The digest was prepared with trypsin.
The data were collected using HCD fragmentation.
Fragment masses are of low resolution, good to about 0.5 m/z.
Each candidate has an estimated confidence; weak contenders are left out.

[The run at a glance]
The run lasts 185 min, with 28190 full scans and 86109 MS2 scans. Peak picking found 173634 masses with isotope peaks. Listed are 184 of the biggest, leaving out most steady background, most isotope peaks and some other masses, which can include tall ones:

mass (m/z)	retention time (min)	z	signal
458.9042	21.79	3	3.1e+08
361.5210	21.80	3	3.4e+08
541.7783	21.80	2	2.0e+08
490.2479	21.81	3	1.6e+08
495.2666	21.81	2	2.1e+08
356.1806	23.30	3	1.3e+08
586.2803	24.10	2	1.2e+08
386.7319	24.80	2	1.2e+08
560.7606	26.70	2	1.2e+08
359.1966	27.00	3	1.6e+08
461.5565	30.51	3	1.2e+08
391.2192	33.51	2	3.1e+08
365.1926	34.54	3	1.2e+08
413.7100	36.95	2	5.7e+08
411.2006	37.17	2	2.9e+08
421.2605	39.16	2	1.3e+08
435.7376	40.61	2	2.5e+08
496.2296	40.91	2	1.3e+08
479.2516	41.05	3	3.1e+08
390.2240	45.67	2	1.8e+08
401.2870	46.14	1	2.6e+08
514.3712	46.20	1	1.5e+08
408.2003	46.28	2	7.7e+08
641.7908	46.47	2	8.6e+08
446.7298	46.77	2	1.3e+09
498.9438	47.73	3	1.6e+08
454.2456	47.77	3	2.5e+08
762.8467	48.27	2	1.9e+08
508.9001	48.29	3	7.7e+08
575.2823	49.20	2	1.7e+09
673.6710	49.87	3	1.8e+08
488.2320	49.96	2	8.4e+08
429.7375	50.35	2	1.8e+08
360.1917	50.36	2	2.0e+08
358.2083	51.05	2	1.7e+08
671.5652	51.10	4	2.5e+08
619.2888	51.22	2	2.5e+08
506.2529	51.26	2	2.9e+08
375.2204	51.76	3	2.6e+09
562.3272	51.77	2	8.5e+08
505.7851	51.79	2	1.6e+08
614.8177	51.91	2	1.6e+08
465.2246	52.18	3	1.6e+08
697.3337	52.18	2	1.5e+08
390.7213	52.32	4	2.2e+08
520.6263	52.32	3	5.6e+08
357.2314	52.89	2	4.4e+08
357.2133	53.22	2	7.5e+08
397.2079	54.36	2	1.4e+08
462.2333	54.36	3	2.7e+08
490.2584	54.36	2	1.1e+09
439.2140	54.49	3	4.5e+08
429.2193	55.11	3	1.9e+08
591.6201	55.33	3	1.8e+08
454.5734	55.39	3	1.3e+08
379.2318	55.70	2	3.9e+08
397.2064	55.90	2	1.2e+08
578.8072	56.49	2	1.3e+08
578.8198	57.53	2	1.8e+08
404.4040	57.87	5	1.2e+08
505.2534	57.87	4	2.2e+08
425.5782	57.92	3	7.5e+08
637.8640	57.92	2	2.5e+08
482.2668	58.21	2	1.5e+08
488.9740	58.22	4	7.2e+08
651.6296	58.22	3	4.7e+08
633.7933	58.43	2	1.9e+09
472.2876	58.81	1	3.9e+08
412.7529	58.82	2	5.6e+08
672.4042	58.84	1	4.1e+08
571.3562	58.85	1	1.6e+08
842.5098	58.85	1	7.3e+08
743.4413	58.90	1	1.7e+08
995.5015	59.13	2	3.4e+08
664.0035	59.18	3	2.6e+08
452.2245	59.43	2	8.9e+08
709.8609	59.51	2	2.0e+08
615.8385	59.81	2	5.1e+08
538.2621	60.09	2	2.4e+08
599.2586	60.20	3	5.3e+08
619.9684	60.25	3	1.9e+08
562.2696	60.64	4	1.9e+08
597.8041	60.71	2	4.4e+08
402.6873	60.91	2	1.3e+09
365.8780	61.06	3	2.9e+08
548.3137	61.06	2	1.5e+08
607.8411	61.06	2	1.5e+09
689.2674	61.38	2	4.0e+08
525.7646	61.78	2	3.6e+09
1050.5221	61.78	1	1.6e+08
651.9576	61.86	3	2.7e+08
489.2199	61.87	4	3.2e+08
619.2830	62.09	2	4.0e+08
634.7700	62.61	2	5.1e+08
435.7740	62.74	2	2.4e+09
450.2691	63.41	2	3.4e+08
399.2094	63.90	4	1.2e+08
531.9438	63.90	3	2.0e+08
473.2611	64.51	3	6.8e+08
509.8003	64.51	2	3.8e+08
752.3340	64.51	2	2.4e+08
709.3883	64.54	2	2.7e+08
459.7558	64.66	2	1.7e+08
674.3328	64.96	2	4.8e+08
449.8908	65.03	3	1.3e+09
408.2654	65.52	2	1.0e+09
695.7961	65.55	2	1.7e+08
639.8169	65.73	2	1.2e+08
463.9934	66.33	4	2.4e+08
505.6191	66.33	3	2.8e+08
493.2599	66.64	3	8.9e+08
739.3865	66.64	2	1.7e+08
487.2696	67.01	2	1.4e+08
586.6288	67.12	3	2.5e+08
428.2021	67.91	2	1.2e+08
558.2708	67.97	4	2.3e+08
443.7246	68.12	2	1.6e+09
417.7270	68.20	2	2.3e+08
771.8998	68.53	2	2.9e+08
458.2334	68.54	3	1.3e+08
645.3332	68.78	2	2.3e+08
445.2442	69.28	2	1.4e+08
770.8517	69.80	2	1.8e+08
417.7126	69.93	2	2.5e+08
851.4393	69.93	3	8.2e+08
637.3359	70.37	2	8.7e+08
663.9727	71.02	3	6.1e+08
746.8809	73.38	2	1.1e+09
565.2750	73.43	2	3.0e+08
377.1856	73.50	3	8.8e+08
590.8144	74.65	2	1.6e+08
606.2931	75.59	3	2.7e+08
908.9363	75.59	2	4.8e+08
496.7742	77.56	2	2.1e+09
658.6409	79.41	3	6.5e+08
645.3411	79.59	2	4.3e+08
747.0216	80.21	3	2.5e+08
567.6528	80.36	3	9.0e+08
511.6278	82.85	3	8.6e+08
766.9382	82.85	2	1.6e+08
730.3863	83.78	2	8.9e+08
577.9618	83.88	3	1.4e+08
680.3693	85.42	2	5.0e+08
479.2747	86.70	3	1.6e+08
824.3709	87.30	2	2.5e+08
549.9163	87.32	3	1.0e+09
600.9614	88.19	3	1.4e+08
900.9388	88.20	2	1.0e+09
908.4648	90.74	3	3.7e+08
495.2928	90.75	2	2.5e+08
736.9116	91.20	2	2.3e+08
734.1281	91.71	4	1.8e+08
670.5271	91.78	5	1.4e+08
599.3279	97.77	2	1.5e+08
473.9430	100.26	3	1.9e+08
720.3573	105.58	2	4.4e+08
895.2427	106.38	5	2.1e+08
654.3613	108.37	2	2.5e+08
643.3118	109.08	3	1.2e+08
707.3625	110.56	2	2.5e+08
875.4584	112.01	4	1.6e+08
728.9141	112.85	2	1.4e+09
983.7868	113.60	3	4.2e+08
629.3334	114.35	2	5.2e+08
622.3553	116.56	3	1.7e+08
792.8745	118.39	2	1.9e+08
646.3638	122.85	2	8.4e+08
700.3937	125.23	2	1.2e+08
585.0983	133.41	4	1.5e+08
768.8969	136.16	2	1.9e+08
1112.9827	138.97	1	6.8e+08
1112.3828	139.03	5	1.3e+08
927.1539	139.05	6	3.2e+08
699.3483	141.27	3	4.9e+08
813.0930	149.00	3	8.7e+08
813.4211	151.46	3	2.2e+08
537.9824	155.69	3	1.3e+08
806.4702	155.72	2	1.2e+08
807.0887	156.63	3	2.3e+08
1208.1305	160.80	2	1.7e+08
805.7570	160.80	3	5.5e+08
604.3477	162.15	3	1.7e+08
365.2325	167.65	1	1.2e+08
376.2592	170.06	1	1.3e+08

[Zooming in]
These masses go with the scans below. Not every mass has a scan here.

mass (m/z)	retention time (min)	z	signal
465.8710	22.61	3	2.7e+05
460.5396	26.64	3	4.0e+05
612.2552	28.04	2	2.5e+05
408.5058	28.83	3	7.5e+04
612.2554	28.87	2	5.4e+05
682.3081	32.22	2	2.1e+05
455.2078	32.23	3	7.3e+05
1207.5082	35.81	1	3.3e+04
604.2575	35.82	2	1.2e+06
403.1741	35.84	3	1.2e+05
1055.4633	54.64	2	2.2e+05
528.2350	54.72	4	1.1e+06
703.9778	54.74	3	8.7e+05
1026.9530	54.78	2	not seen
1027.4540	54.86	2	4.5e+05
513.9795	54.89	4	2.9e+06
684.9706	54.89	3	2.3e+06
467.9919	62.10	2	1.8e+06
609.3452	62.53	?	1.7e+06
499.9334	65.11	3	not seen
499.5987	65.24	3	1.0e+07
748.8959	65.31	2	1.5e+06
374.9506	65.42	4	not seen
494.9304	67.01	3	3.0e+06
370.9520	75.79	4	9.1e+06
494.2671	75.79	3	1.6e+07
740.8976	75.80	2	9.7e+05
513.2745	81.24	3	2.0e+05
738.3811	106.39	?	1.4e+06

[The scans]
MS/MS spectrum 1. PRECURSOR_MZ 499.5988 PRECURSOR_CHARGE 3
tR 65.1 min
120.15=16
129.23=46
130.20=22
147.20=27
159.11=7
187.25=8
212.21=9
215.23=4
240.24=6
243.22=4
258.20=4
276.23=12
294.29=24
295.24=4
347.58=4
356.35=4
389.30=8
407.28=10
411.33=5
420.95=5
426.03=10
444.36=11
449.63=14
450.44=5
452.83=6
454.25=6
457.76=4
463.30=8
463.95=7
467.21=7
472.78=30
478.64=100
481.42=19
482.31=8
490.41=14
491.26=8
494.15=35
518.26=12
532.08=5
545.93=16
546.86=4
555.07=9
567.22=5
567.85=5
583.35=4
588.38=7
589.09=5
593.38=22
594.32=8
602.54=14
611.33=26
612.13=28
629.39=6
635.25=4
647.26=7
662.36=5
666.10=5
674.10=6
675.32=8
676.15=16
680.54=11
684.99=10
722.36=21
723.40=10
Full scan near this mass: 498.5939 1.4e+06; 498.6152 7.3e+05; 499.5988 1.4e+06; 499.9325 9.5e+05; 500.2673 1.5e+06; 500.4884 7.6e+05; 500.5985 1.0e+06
Marked peaks:
* 147.20 = y1
* 294.29 = y2
* 407.28 = y3
* 593.38 = y4
* 722.36 = y5
* 426.03 = y6²⁺
* 490.41 = y7²⁺
* 555.07 = y8²⁺
* 611.33 = y9²⁺
* 276.23 = b2
* 389.30 = b3
* 518.26 = b4
* 647.26 = b5
* 452.83 = b7²⁺
* 676.15 = b10²⁺
* 129.23 = y1-H2O
* 481.42 = y7-H2O²⁺
* 258.20 = b2-H2O
* 629.39 = b5-H2O
* 545.93 = b8²⁺ or y8-H2O²⁺
* 602.54 = b9²⁺ or y9-H2O²⁺
* 120.15 = imm. F
* 159.11 = imm. W
* 594.32 = y4 13C
* 723.40 = y5 13C
Matches:
1. M[+15.9949]KLEEKEWLFK 99%

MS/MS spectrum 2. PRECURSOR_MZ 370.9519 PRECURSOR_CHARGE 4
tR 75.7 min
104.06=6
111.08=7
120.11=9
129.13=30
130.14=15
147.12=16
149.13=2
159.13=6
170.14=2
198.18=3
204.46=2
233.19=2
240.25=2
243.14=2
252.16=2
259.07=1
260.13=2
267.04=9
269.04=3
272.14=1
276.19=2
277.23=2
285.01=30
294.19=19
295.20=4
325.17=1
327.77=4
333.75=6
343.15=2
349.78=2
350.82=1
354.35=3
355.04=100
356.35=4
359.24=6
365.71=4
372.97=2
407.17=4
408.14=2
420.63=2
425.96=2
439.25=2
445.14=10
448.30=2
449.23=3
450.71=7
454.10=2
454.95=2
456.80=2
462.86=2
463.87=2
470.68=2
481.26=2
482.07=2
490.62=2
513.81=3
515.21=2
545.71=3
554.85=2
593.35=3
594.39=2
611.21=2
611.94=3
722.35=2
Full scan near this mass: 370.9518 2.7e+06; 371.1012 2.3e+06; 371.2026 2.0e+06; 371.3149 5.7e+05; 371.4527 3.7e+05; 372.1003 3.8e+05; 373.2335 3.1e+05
Compared with scan 1, this peptide measures about 16.00 Da lighter. Shared peaks include scan 1's y1, y2, y3, y4 and y5.
Marked peaks:
* 147.12 = y1
* 294.19 = y2
* 407.17 = y3
* 593.35 = y4
* 722.35 = y5
* 129.13 = y1-H2O
* 276.19 = y2-H2O
* 355.04 = b3-H2O
* 445.14 = b7²⁺ or y10-NH3³⁺
* 120.11 = imm. F
* 159.13 = imm. W
Matches:
1. MKLEEKEWLFK 99%

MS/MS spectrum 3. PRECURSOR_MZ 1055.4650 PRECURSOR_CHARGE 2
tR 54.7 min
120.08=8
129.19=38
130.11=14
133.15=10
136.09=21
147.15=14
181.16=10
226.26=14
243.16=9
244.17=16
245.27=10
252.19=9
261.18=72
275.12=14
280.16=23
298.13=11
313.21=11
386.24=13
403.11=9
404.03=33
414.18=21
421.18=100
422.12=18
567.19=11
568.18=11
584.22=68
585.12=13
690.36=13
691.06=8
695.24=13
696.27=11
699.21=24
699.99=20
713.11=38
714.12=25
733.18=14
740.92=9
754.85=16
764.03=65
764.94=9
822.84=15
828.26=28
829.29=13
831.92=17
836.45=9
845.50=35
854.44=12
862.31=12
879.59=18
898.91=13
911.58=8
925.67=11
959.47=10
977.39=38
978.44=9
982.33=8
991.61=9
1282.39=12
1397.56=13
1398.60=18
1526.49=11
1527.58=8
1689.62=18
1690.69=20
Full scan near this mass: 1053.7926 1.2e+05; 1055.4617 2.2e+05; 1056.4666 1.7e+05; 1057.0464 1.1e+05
Marked peaks:
* 147.15 = y1
* 261.18 = y2
* 421.18 = y3
* 584.22 = y4
* 713.11 = y5
* 828.26 = y6
* 414.18 = b3
* 862.31 = b6
* 977.39 = b7
* 568.18 = b9²⁺
* 1397.56 = b11
* 1526.49 = b12
* 764.03 = b12²⁺
* 1689.62 = b13
* 845.50 = b13²⁺
* 982.33 = b15²⁺
* 129.19 = y1-H2O
* 243.16 = y2-H2O
* 244.17 = y2-NH3
* 403.11 = y3-H2O
* 404.03 = y3-NH3
* 695.24 = y5-H2O
* 298.13 = b2-NH3
* 959.47 = b7-H2O
* 386.24 = a3
* 567.19 = y4-NH3 or y9²⁺
* 120.08 = imm. F
* 136.09 = imm. Y
* 422.12 = y3 13C
* 585.12 = y4 13C
* 829.29 = y6 13C
* 978.44 = b7 13C
* 1527.58 = b12 13C
* 1690.69 = b13 13C
Matches:
1. [+57.0215]-EKVYREDSAFDEYC[+57.0215]NK 60%
2. EK[+57.0215]VYREDSAFDEYC[+57.0215]NK 15%
Same sequence; the site is what is uncertain.

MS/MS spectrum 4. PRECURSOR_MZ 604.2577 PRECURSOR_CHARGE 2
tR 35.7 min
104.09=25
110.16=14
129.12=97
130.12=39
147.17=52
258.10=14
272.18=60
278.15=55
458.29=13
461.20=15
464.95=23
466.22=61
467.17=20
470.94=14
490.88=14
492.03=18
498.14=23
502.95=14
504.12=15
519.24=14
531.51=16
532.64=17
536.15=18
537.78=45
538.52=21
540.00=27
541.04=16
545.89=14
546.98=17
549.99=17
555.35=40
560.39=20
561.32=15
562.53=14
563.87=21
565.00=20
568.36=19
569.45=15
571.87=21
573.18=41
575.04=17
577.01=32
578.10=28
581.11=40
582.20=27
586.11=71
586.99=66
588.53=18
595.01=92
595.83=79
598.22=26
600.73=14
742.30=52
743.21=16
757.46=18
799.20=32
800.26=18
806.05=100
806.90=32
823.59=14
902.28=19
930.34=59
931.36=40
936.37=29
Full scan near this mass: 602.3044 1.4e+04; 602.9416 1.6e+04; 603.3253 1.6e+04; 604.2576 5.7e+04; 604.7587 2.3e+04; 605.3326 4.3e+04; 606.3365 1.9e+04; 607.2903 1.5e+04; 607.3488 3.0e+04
Marked peaks:
* 147.17 = y1
* 278.15 = y2
* 466.22 = y4
* 581.11 = y5
* 936.37 = y8
* 272.18 = b2
* 498.14 = b4
* 742.30 = b6
* 799.20 = b7
* 930.34 = b8
* 129.12 = a1
* 595.01 = precursor-H2O²⁺
* 104.09 = imm. M
* 467.17 = y4 13C
* 743.21 = b6 13C
* 800.26 = b7 13C
* 931.36 = b8 13C
Matches:
1. RDPEEDGMMK 99%

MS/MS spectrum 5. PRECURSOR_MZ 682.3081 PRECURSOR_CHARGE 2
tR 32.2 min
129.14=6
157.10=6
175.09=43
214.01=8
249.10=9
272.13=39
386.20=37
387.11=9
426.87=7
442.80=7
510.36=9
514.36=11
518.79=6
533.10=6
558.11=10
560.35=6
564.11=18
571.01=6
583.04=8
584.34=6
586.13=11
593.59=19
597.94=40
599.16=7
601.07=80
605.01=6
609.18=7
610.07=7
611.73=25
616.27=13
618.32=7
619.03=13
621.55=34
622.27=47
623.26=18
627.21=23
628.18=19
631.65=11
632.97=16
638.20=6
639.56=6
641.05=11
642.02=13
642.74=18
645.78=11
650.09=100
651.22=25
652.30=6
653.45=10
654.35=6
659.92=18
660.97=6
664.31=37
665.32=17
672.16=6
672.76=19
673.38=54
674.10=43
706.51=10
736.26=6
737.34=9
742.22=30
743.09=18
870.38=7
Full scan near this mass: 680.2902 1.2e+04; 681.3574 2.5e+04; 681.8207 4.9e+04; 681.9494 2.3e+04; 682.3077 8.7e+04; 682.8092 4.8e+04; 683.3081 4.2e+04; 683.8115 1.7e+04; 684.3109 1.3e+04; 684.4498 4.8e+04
Compared with scan 4, the neutral mass is about 156.10 Da heavier. Recurring here: that scan's b2 and b6. Moved by the same mass: scan 4's y4 to 622.27 (y5 here), y5 to 737.34 (y6 here).
Marked peaks:
* 175.09 = y1
* 622.27 = y5
* 737.34 = y6
* 272.13 = b2
* 627.21 = b5
* 742.22 = b6
* 157.10 = y1-H2O
* 609.18 = b5-H2O
* 129.14 = a1
* 673.38 = precursor-H2O²⁺
* 674.10 = precursor-NH3²⁺
* 623.26 = y5 13C
* 743.09 = b6 13C
Matches:
1. RDPEEDGMMKR 90%

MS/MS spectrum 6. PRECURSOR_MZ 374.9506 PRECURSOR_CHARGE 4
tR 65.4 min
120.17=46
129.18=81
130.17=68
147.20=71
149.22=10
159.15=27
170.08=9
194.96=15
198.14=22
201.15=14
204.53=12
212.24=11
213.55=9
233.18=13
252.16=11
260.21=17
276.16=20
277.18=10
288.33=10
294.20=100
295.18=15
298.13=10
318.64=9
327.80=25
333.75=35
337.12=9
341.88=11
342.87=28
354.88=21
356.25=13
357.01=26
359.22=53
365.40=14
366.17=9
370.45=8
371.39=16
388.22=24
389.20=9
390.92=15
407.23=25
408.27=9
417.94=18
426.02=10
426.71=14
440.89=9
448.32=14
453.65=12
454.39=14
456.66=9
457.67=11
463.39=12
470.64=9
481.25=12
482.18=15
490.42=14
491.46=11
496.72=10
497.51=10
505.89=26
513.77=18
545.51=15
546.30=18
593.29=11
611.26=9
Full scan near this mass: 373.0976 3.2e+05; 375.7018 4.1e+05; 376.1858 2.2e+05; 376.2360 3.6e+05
Same neutral mass as scan 1, at another charge and at about the same time. Shared peaks include scan 1's y1, y2, y3, y4 and y6²⁺.
Marked peaks:
* 147.20 = y1
* 294.20 = y2
* 407.23 = y3
* 593.29 = y4
* 426.02 = y6²⁺
* 388.22 = b6²⁺
* 129.18 = y1-H2O
* 276.16 = b2 or y2-H2O
* 120.17 = imm. F
* 159.15 = imm. W
* 408.27 = y3 13C
Matches:
1. M[+15.9949]KLEEKEWLFK 99%

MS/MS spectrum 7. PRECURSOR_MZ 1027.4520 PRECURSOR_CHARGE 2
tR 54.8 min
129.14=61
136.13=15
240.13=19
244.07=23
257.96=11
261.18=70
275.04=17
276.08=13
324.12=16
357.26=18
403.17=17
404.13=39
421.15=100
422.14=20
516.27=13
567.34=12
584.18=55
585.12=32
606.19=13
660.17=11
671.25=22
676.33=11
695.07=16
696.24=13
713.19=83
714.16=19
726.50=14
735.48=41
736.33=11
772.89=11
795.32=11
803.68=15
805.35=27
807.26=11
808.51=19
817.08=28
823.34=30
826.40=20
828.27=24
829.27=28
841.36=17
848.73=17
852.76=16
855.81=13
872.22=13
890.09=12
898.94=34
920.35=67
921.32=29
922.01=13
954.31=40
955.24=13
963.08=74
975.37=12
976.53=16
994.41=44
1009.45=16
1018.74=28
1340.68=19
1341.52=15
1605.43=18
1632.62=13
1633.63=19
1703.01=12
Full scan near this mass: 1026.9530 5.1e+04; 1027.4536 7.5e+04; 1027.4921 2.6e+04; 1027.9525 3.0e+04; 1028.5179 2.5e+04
Marked peaks:
* 261.18 = y2
* 421.15 = y3
* 584.18 = y4
* 713.19 = y5
* 828.27 = y6
* 975.37 = y7
* 567.34 = y9²⁺
* 848.73 = y13²⁺
* 257.96 = b2
* 357.26 = b3
* 676.33 = b5
* 805.35 = b6
* 920.35 = b7
* 1340.68 = b11
* 735.48 = b12²⁺
* 1632.62 = b13
* 954.31 = b15²⁺
* 129.14 = y1-H2O
* 244.07 = y2-NH3
* 403.17 = y3-H2O
* 404.13 = y3-NH3
* 240.13 = b2-H2O
* 136.13 = imm. Y
* 422.14 = y3 13C
* 714.16 = y5 13C
* 921.32 = b7 13C
* 1341.52 = b11 13C
Matches:
1. EKVYREDSAFDEYC[+57.0215]NK picked at isotope +1 75%
2. KEVYREDSAFDEYC[+57.0215]NK picked at isotope +1 20%
These differ by one swap of neighbours.

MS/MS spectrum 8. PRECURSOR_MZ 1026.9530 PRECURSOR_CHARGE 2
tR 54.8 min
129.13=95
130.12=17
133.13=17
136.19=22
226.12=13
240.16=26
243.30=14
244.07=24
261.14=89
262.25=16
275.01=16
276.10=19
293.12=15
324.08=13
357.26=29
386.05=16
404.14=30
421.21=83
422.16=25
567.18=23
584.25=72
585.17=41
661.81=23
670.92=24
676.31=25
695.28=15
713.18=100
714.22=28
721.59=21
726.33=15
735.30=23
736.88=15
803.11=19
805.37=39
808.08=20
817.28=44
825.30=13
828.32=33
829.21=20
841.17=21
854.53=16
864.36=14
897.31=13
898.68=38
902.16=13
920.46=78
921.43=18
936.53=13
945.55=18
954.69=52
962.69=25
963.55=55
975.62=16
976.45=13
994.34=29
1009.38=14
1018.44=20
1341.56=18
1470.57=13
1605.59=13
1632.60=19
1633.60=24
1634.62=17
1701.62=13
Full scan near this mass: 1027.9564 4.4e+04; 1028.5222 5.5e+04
Marked peaks:
* 261.14 = y2
* 421.21 = y3
* 584.25 = y4
* 713.18 = y5
* 828.32 = y6
* 898.68 = y14²⁺
* 962.69 = y15²⁺
* 357.26 = b3
* 676.31 = b5
* 805.37 = b6
* 920.46 = b7
* 670.92 = b11²⁺
* 735.30 = b12²⁺
* 1632.60 = b13
* 129.13 = y1-H2O
* 244.07 = y2-NH3
* 404.14 = y3-NH3
* 695.28 = y5-H2O
* 240.16 = b2-H2O
* 567.18 = y4-NH3 or y9²⁺
* 136.19 = imm. Y
* 422.16 = y3 13C
* 714.22 = y5 13C
* 829.21 = y6 13C
* 921.43 = b7 13C
* 1633.60 = b13 13C
Matches:
1. EKVYREDSAFDEYC[+57.0215]NK 99%

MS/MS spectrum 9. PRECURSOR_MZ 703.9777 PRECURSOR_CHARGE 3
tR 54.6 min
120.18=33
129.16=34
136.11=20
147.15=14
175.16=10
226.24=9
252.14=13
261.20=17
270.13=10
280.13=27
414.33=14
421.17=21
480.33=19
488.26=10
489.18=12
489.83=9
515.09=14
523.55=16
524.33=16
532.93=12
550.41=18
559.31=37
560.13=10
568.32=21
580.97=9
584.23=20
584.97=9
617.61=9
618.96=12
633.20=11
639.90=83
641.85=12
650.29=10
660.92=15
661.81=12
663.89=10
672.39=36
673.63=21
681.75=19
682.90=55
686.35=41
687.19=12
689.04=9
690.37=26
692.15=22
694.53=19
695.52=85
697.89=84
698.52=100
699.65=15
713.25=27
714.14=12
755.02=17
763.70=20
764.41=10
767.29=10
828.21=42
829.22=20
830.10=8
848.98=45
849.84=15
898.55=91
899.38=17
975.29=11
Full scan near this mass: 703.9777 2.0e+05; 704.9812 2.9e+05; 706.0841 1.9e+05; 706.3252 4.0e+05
Against scan 8, this peptide measures about 57.02 Da heavier. Shared peaks include scan 8's y2, y3, y4, y5, y6 and y14²⁺. Shifted by that mass, divided by the ion's charge: that scan's b3 to 414.33, b12²⁺ to 763.70.
Marked peaks:
* 147.15 = y1
* 261.20 = y2
* 421.17 = y3
* 584.23 = y4
* 713.25 = y5
* 828.21 = y6
* 975.29 = y7
* 488.26 = y7²⁺
* 767.29 = y12²⁺
* 848.98 = y13²⁺
* 898.55 = y14²⁺
* 414.33 = b3
* 489.18 = b7²⁺
* 532.93 = b8²⁺
* 568.32 = b9²⁺
* 641.85 = b10²⁺
* 763.70 = b12²⁺
* 129.16 = y1-H2O
* 559.31 = b4-H2O or b9-H2O²⁺
* 697.89 = precursor-H2O³⁺
* 120.18 = imm. F
* 136.11 = imm. Y
* 714.14 = y5 13C
* 829.22 = y6 13C
Matches:
1. EK[+57.0215]VYREDSAFDEYC[+57.0215]NK 60%
2. [+57.0215]-EKVYREDSAFDEYC[+57.0215]NK 10%
3. E[+57.0215]KVYREDSAFDEYC[+57.0215]NK 5%
Same sequence; the site is what is uncertain.

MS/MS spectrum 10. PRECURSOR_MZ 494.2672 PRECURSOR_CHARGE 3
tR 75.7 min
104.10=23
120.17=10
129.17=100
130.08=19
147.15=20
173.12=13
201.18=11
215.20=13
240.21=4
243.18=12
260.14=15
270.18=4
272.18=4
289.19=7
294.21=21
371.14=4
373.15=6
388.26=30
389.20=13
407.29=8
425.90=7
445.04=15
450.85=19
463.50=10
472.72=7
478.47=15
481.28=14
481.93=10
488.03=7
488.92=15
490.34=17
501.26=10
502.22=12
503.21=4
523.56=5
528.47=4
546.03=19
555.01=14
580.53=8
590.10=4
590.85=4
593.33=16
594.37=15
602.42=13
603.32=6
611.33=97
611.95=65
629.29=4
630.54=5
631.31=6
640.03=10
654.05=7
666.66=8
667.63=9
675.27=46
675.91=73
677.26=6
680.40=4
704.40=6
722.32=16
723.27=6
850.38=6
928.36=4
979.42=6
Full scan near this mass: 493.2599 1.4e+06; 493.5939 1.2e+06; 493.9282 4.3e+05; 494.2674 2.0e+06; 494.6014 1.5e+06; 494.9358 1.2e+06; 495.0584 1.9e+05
The same neutral mass as scan 2, in a different charge state and at about the same time. The peaks in common include that scan's y1, y2, y3, y4 and y5.
Marked peaks:
* 147.15 = y1
* 294.21 = y2
* 407.29 = y3
* 593.33 = y4
* 722.32 = y5
* 850.38 = y6
* 425.90 = y6²⁺
* 979.42 = y7
* 490.34 = y7²⁺
* 555.01 = y8²⁺
* 611.33 = y9²⁺
* 675.27 = y10²⁺
* 450.85 = y10³⁺
* 260.14 = b2
* 373.15 = b3
* 502.22 = b4
* 631.31 = b5
* 129.17 = y1-H2O
* 704.40 = y5-H2O
* 481.28 = y7-H2O²⁺
* 602.42 = y9-H2O²⁺
* 104.10 = imm. M
* 120.17 = imm. F
* 503.21 = b4 13C
* 723.27 = y5 13C
Matches:
1. MKLEEKEWLFK 99%

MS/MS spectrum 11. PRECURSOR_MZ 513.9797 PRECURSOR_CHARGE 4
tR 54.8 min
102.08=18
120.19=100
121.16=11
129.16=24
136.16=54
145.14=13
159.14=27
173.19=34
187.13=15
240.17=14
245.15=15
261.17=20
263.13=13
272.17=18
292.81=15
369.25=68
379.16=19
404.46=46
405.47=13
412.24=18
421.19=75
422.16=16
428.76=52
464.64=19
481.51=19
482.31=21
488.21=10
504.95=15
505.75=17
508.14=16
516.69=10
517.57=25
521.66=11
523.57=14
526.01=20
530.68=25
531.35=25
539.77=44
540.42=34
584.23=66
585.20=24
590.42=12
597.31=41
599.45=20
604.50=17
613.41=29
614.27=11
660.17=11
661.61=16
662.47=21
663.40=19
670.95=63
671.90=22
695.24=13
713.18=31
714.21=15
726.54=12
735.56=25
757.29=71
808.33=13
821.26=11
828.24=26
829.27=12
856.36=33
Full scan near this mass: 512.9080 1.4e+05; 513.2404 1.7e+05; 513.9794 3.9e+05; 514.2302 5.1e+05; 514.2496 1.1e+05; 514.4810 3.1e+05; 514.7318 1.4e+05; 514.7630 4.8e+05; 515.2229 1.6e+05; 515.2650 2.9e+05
The same neutral mass as scan 8, at another charge and at about the same time. The peaks in common include scan 8's b11²⁺, b12²⁺, y2, y3, y4, y5 and y6.
Marked peaks:
* 261.17 = y2
* 421.19 = y3
* 584.23 = y4
* 292.81 = y4²⁺
* 713.18 = y5
* 828.24 = y6
* 523.57 = y8²⁺
* 539.77 = b9²⁺
* 613.41 = b10²⁺
* 670.95 = b11²⁺
* 735.56 = b12²⁺
* 695.24 = y5-H2O
* 240.17 = b2-H2O
* 102.08 = a1
* 120.19 = imm. F
* 136.16 = imm. Y
* 422.16 = y3 13C
* 585.20 = y4 13C
* 714.21 = y5 13C
* 829.27 = y6 13C
Matches:
1. EKVYREDSAFDEYC[+57.0215]NK 99%

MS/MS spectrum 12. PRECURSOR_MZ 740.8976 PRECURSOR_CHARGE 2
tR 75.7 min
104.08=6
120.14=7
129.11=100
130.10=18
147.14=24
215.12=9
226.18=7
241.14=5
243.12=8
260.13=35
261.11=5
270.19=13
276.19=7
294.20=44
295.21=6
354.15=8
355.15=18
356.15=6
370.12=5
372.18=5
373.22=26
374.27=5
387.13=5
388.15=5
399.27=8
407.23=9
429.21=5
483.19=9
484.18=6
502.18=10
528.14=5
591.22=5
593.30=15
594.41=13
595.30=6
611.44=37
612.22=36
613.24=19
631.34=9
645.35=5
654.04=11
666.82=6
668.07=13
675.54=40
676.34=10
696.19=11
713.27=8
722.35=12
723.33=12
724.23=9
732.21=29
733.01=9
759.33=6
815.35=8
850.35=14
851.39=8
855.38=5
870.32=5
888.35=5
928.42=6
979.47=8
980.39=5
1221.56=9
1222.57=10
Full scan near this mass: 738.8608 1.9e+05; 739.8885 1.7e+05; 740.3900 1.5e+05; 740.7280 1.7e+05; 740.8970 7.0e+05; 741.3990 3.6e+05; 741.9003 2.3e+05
Same neutral mass as scan 10, in a different charge state and at about the same time. Recurring here: scan 10's y2, y3, y4, y5, y6, y7, y9²⁺ and y10²⁺.
Marked peaks:
* 147.14 = y1
* 294.20 = y2
* 407.23 = y3
* 593.30 = y4
* 722.35 = y5
* 850.35 = y6
* 979.47 = y7
* 1221.56 = y9
* 611.44 = y9²⁺
* 675.54 = y10²⁺
* 260.13 = b2
* 373.22 = b3
* 502.18 = b4
* 631.34 = b5
* 759.33 = b6
* 888.35 = b7
* 668.07 = b10²⁺
* 129.11 = y1-H2O
* 276.19 = y2-H2O
* 243.12 = b2-NH3
* 355.15 = b3-H2O
* 870.32 = b7-H2O
* 120.14 = imm. F
* 374.27 = b3 13C
* 851.39 = y6 13C
* 980.39 = y7 13C
Matches:
1. MKLEEKEWLFK 99%

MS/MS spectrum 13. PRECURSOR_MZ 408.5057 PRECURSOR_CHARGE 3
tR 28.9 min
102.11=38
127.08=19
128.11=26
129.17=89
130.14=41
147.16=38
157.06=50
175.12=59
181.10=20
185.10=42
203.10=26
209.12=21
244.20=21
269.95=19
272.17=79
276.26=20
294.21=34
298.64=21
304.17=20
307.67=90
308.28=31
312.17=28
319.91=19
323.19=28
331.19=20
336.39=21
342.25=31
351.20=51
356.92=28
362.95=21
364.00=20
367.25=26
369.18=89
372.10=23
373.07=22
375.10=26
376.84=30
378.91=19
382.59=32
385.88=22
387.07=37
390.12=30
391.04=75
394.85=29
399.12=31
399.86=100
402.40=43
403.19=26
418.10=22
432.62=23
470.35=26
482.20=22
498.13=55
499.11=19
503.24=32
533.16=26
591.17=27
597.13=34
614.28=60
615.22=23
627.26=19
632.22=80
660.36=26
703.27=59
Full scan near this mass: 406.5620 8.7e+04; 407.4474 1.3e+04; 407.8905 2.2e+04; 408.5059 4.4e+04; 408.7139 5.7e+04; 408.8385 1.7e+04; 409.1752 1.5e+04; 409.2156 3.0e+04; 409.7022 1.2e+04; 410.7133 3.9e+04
Compared with scan 4, the neutral mass is about 15.99 Da heavier. Recurring here: that scan's b2 and y1. Moved by the same mass: that scan's y2 to 294.21, y4 to 482.20, y5 to 597.13.
Marked peaks:
* 147.16 = y1
* 294.21 = y2
* 482.20 = y4
* 597.13 = y5
* 272.17 = b2
* 369.18 = b3
* 185.10 = b3²⁺
* 627.26 = b5
* 351.20 = b3-H2O
* 129.17 = a1
* 244.20 = a2
Matches:
1. RDPEEDGMM[+15.9949]K 95%
2. RDPEEDGM[+15.9949]MK 5%
Same sequence; the site is what is uncertain.

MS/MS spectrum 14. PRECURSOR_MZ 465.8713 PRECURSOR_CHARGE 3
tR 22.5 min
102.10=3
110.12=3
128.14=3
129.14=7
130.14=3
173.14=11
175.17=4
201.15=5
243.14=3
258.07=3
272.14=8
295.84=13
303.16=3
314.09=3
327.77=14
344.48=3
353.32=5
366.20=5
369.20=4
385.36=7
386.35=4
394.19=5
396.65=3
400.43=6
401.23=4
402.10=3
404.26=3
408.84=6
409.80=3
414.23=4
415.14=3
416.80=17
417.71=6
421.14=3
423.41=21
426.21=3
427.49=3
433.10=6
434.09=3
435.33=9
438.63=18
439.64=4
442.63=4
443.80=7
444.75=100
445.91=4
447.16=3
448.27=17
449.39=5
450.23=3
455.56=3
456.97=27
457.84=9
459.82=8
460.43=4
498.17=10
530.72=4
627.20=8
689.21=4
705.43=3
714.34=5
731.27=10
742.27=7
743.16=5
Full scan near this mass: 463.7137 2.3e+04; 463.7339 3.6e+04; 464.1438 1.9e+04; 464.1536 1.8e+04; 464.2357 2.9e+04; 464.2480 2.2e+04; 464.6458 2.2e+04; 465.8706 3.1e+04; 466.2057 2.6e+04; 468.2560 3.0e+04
Compared with scan 5, the neutral mass is about 31.99 Da heavier. Shared peaks include scan 5's b2, b5, b6 and y1.
Marked peaks:
* 175.17 = y1
* 303.16 = y2
* 327.77 = y5²⁺
* 272.14 = b2
* 369.20 = b3
* 498.17 = b4
* 627.20 = b5
* 742.27 = b6
Matches:
1. RDPEEDGM[+15.9949]M[+15.9949]KR 99%

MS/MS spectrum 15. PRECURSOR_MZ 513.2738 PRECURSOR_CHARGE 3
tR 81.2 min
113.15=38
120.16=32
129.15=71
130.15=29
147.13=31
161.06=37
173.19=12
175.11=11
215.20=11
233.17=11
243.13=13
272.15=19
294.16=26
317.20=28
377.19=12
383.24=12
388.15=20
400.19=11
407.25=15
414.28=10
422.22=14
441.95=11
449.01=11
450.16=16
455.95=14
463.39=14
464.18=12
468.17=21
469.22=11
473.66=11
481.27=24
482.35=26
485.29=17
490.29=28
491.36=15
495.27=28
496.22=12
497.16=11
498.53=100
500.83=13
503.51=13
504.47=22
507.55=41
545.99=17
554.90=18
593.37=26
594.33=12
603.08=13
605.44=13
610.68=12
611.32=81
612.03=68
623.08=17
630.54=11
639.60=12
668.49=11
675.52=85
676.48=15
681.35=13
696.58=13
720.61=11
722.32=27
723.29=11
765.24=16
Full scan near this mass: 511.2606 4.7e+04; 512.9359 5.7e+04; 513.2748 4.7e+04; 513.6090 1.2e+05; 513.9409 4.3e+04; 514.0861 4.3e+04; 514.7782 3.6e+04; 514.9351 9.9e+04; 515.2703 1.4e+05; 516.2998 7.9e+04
Compared with scan 12, this peptide measures about 57.02 Da heavier. Recurring here: scan 12's y1, y2, y3, y4, y5 and y9²⁺. Shifted by that mass, divided by the ion's charge: that scan's b2 to 317.20, b10²⁺ to 696.58.
Marked peaks:
* 147.13 = y1
* 294.16 = y2
* 407.25 = y3
* 593.37 = y4
* 722.32 = y5
* 490.29 = y7²⁺
* 554.90 = y8²⁺
* 611.32 = y9²⁺
* 317.20 = b2
* 623.08 = b9²⁺
* 696.58 = b10²⁺
* 129.15 = y1-H2O
* 507.55 = precursor-H2O³⁺
* 120.16 = imm. F
* 594.33 = y4 13C
* 723.29 = y5 13C
Matches:
1. MK[+57.0215]LEEKEWLFK 55%
2. [+57.0215]-MKLEEKEWLFK 25%
3. M[+57.0215]KLEEKEWLFK 5%
Same sequence; the site is what is uncertain.

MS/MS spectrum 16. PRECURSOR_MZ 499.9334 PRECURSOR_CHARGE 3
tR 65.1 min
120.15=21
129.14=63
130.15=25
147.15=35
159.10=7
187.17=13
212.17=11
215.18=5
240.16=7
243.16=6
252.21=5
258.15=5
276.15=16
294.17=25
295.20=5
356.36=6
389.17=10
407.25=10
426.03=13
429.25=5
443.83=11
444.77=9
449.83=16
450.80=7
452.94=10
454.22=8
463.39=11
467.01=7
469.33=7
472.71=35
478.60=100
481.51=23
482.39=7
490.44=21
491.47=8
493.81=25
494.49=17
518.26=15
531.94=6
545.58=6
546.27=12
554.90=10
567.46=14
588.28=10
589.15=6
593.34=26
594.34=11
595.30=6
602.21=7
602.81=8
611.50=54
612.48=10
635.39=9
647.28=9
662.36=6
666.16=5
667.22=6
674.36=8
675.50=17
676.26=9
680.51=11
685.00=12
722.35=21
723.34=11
Marked peaks:
* 147.15 = y1
* 294.17 = y2
* 407.25 = y3
* 593.34 = y4
* 722.35 = y5
* 426.03 = y6²⁺
* 490.44 = y7²⁺
* 554.90 = y8²⁺
* 611.50 = y9²⁺
* 675.50 = y10²⁺
* 276.15 = b2
* 518.26 = b4
* 647.28 = b5
* 452.94 = b7²⁺
* 129.14 = y1-H2O
* 258.15 = b2-H2O
* 443.83 = b7-H2O²⁺
* 389.17 = b3 or y3-H2O
* 493.81 = precursor-H2O³⁺
* 120.15 = imm. F
* 159.10 = imm. W
* 594.34 = y4 13C
* 723.34 = y5 13C
Matches:
1. M[+15.9949]KLEEKEWLFK picked at isotope +1 99%

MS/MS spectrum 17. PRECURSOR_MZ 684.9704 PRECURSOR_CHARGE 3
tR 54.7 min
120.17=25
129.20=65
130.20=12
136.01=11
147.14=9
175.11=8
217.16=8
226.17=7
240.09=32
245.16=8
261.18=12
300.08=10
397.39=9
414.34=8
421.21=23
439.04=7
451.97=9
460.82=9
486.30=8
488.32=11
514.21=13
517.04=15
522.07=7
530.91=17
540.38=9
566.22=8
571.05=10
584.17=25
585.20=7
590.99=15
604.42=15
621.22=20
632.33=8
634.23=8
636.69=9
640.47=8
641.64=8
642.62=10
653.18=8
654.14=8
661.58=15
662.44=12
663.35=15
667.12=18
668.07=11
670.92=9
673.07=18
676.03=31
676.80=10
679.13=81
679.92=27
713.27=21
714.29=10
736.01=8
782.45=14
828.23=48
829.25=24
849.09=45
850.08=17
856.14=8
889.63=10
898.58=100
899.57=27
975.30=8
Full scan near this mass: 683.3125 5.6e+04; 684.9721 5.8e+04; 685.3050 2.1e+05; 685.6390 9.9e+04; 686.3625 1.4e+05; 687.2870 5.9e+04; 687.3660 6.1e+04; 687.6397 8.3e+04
The same neutral mass as scan 11, in a different charge state and at about the same time. The peaks in common include that scan's b11²⁺, y2, y3, y4, y5 and y6.
Marked peaks:
* 147.14 = y1
* 261.18 = y2
* 421.21 = y3
* 584.17 = y4
* 713.27 = y5
* 828.23 = y6
* 975.30 = y7
* 488.32 = y7²⁺
* 849.09 = y13²⁺
* 898.58 = y14²⁺
* 460.82 = b7²⁺
* 670.92 = b11²⁺
* 240.09 = b2-H2O
* 604.42 = b10-H2O²⁺
* 566.22 = y4-H2O or y13³⁺
* 679.13 = precursor-H2O³⁺
* 136.01 = imm. Y
* 585.20 = y4 13C
* 714.29 = y5 13C
* 829.25 = y6 13C
Matches:
1. EKVYREDSAFDEYC[+57.0215]NK 99%

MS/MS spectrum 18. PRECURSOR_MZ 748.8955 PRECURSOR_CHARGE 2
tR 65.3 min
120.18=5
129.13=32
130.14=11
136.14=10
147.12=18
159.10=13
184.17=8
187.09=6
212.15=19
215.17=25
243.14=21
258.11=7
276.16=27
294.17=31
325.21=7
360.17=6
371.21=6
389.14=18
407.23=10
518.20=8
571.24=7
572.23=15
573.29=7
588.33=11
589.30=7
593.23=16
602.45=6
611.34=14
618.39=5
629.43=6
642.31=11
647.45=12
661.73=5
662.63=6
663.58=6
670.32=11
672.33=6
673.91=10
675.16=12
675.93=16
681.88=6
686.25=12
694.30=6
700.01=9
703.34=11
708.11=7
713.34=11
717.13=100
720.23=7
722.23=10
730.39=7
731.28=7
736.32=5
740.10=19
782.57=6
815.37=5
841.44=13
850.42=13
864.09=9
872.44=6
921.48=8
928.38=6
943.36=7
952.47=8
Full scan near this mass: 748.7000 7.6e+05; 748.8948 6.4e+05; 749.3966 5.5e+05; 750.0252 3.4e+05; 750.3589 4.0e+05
Same neutral mass as scan 1, at another charge and at about the same time. Recurring here: scan 1's b4, b5, y1, y2, y3, y4, y5 and y9²⁺.
Marked peaks:
* 147.12 = y1
* 294.17 = y2
* 407.23 = y3
* 593.23 = y4
* 722.23 = y5
* 850.42 = y6
* 611.34 = y9²⁺
* 276.16 = b2
* 389.14 = b3
* 518.20 = b4
* 647.45 = b5
* 129.13 = y1-H2O
* 258.11 = b2-H2O
* 371.21 = b3-H2O
* 629.43 = b5-H2O
* 740.10 = precursor-H2O²⁺
* 159.10 = imm. W
Matches:
1. M[+15.9949]KLEEKEWLFK 99%

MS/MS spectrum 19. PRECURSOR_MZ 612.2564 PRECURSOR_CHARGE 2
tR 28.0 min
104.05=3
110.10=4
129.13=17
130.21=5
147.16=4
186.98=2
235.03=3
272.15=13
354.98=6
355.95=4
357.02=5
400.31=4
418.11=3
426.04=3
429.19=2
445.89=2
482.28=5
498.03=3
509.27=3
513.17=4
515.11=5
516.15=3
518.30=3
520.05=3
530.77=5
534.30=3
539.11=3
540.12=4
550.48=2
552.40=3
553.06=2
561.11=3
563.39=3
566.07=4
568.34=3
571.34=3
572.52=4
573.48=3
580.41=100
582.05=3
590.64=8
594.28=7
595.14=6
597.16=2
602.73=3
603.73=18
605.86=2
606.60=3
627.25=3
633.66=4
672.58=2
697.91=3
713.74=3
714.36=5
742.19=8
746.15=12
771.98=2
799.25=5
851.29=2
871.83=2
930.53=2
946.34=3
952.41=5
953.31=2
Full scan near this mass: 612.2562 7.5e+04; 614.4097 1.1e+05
Same neutral mass as scan 13, at another charge. A modification may sit on another residue here, which would move the fragments between the two sites. Shared peaks include that scan's b2, b5, y1, y4 and y5.
Marked peaks:
* 147.16 = y1
* 482.28 = y4
* 597.16 = y5
* 952.41 = y8
* 272.15 = b2
* 627.25 = b5
* 742.19 = b6
* 799.25 = b7
* 946.34 = b8
* 714.36 = a6
* 129.13 = a1 or y1-H2O
* 104.05 = imm. M
* 953.31 = y8 13C
Matches:
1. RDPEEDGM[+15.9949]MK 65%
2. RDPEEDGMM[+15.9949]K 35%
Same sequence; the site is what is uncertain.

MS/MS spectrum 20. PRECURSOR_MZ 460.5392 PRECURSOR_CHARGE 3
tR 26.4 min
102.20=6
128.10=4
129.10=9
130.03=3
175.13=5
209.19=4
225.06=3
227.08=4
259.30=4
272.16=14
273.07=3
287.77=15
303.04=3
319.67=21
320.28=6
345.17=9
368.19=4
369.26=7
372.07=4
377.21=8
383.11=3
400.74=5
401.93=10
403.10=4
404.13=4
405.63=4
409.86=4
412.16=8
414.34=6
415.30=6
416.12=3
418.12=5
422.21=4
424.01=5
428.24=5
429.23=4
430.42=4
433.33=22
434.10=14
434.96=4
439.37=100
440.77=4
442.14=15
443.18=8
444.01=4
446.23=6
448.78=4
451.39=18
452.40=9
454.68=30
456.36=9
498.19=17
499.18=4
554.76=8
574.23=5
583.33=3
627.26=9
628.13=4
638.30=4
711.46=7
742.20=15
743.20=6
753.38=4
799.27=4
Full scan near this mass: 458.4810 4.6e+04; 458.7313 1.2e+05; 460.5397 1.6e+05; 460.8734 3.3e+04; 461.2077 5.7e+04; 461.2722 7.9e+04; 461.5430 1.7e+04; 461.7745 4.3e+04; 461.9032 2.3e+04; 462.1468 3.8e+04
Relative to scan 14, this peptide measures about 16.00 Da lighter. Recurring here: scan 14's b2, b3, b4, b5, b6, y1 and y2. Moved by the same mass, divided by the ion's charge: scan 14's y5²⁺ to 319.67.
Marked peaks:
* 175.13 = y1
* 303.04 = y2
* 638.30 = y5
* 319.67 = y5²⁺
* 753.38 = y6
* 377.21 = y6²⁺
* 442.14 = y7²⁺
* 554.76 = y9²⁺
* 272.16 = b2
* 369.26 = b3
* 498.19 = b4
* 627.26 = b5
* 742.20 = b6
* 799.27 = b7
* 129.10 = a1
* 454.68 = precursor-H2O³⁺
* 499.18 = b4 13C
* 628.13 = b5 13C
* 743.20 = b6 13C
Matches:
1. RDPEEDGM[+15.9949]MKR 85%
2. RDPEEDGMM[+15.9949]KR 15%
Same sequence; the site is what is uncertain.

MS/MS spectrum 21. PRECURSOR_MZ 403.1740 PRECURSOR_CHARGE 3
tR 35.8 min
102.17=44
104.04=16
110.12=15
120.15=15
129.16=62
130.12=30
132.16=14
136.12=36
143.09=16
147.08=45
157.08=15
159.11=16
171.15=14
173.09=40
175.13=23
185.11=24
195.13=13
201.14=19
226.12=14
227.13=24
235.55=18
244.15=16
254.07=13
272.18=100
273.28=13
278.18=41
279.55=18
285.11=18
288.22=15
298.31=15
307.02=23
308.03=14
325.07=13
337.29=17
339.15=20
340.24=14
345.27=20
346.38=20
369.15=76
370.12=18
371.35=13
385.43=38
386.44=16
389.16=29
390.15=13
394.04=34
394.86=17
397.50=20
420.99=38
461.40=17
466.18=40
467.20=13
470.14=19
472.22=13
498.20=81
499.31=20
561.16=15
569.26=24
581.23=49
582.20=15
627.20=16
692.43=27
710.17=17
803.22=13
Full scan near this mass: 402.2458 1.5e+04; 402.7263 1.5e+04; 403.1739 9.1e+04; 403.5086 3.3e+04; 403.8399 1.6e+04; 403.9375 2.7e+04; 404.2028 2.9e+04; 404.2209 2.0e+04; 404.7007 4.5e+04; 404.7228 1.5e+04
The same neutral mass as scan 4, in a different charge state and at about the same time. Shared peaks include that scan's b2, b4, y1, y2, y4 and y5.
Marked peaks:
* 147.08 = y1
* 278.18 = y2
* 466.18 = y4
* 581.23 = y5
* 710.17 = y6
* 272.18 = b2
* 369.15 = b3
* 185.11 = b3²⁺
* 498.20 = b4
* 627.20 = b5
* 254.07 = b2-H2O
* 244.15 = a2
* 129.16 = a1 or y1-H2O
* 104.04 = imm. M
* 370.12 = b3 13C
* 467.20 = y4 13C
* 499.31 = b4 13C
* 582.20 = y5 13C
Matches:
1. RDPEEDGMMK 99%

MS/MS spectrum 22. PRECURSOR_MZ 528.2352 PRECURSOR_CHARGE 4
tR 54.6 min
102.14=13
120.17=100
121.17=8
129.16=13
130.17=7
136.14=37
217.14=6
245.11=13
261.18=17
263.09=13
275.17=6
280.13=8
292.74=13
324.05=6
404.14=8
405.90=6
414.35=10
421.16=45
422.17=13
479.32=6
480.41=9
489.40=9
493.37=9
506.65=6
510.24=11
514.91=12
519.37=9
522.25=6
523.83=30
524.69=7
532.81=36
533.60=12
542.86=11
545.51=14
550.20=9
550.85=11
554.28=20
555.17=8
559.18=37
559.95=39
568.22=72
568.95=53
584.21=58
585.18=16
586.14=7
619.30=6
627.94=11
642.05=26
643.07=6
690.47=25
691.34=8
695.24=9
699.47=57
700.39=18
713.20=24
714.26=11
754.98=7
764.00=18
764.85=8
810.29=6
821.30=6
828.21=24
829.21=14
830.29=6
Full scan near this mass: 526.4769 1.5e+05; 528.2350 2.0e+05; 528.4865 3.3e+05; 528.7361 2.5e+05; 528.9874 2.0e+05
Marked peaks:
* 261.18 = y2
* 421.16 = y3
* 584.21 = y4
* 292.74 = y4²⁺
* 713.20 = y5
* 828.21 = y6
* 414.35 = b3
* 489.40 = b7²⁺
* 532.81 = b8²⁺
* 568.22 = b9²⁺
* 699.47 = b11²⁺
* 764.00 = b12²⁺
* 129.16 = y1-H2O
* 404.14 = y3-NH3
* 695.24 = y5-H2O
* 810.29 = y6-H2O
* 690.47 = b11-H2O²⁺
* 754.98 = b12-H2O²⁺
* 559.18 = b4-H2O or b9-H2O²⁺
* 642.05 = b10²⁺ or y15³⁺
* 120.17 = imm. F
* 136.14 = imm. Y
* 422.17 = y3 13C
* 585.18 = y4 13C
* 714.26 = y5 13C
* 829.21 = y6 13C
Matches:
1. [+57.0215]-EKVYREDSAFDEYC[+57.0215]NK 40%
2. EK[+57.0215]VYREDSAFDEYC[+57.0215]NK 25%
3. E[+57.0215]KVYREDSAFDEYC[+57.0215]NK 5%
Same sequence; the site is what is uncertain.

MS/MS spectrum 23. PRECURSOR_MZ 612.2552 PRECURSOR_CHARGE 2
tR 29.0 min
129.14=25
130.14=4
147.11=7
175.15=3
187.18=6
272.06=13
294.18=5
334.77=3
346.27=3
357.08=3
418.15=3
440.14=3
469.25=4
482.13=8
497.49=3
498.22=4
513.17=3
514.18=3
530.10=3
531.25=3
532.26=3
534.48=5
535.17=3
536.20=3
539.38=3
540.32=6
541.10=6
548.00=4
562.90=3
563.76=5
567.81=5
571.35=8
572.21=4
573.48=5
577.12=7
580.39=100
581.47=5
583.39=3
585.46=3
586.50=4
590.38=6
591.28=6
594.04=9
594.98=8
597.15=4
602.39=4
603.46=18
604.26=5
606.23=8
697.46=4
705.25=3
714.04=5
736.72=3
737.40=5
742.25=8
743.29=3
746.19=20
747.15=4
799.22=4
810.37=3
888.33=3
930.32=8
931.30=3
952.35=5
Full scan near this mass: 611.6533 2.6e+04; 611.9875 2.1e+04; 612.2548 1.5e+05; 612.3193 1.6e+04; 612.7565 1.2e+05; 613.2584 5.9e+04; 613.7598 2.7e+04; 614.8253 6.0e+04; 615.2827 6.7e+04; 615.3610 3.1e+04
Same neutral mass as scan 13, in a different charge state and at about the same time. Recurring here: scan 13's b2, y1, y2, y4 and y5.
Marked peaks:
* 147.11 = y1
* 294.18 = y2
* 482.13 = y4
* 597.15 = y5
* 952.35 = y8
* 272.06 = b2
* 498.22 = b4
* 742.25 = b6
* 799.22 = b7
* 930.32 = b8
* 129.14 = a1 or y1-H2O
* 603.46 = precursor-H2O²⁺
* 743.29 = b6 13C
* 931.30 = b8 13C
Matches:
1. RDPEEDGMM[+15.9949]K 98%

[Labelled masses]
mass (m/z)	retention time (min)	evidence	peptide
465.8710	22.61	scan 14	RDPEEDGM[+15.9949]M[+15.9949]KR
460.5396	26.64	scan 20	RDPEEDGM[+15.9949]MKR (site uncertain)
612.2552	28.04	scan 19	RDPEEDGM[+15.9949]MK (site uncertain)
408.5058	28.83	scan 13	RDPEEDGMM[+15.9949]K (site uncertain)
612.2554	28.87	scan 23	RDPEEDGMM[+15.9949]K
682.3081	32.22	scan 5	RDPEEDGMMKR
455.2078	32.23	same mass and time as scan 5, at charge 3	RDPEEDGMMKR
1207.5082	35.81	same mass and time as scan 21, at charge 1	RDPEEDGMMK
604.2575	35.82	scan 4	RDPEEDGMMK
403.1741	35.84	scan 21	RDPEEDGMMK
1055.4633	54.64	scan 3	[+57.0215]-EKVYREDSAFDEYC[+57.0215]NK (uncertain)
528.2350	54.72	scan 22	[+57.0215]-EKVYREDSAFDEYC[+57.0215]NK (only a guess)
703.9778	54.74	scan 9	EK[+57.0215]VYREDSAFDEYC[+57.0215]NK (uncertain)
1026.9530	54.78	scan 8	EKVYREDSAFDEYC[+57.0215]NK
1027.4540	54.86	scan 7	EKVYREDSAFDEYC[+57.0215]NK picked at isotope +1 (uncertain)
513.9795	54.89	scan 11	EKVYREDSAFDEYC[+57.0215]NK
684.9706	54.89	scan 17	EKVYREDSAFDEYC[+57.0215]NK
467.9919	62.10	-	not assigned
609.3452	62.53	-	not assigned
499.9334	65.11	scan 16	M[+15.9949]KLEEKEWLFK picked at isotope +1
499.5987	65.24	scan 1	M[+15.9949]KLEEKEWLFK
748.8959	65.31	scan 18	M[+15.9949]KLEEKEWLFK
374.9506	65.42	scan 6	M[+15.9949]KLEEKEWLFK
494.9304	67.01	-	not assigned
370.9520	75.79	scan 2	MKLEEKEWLFK
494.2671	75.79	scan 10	MKLEEKEWLFK
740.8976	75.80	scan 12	MKLEEKEWLFK
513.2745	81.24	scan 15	MK[+57.0215]LEEKEWLFK (site uncertain)
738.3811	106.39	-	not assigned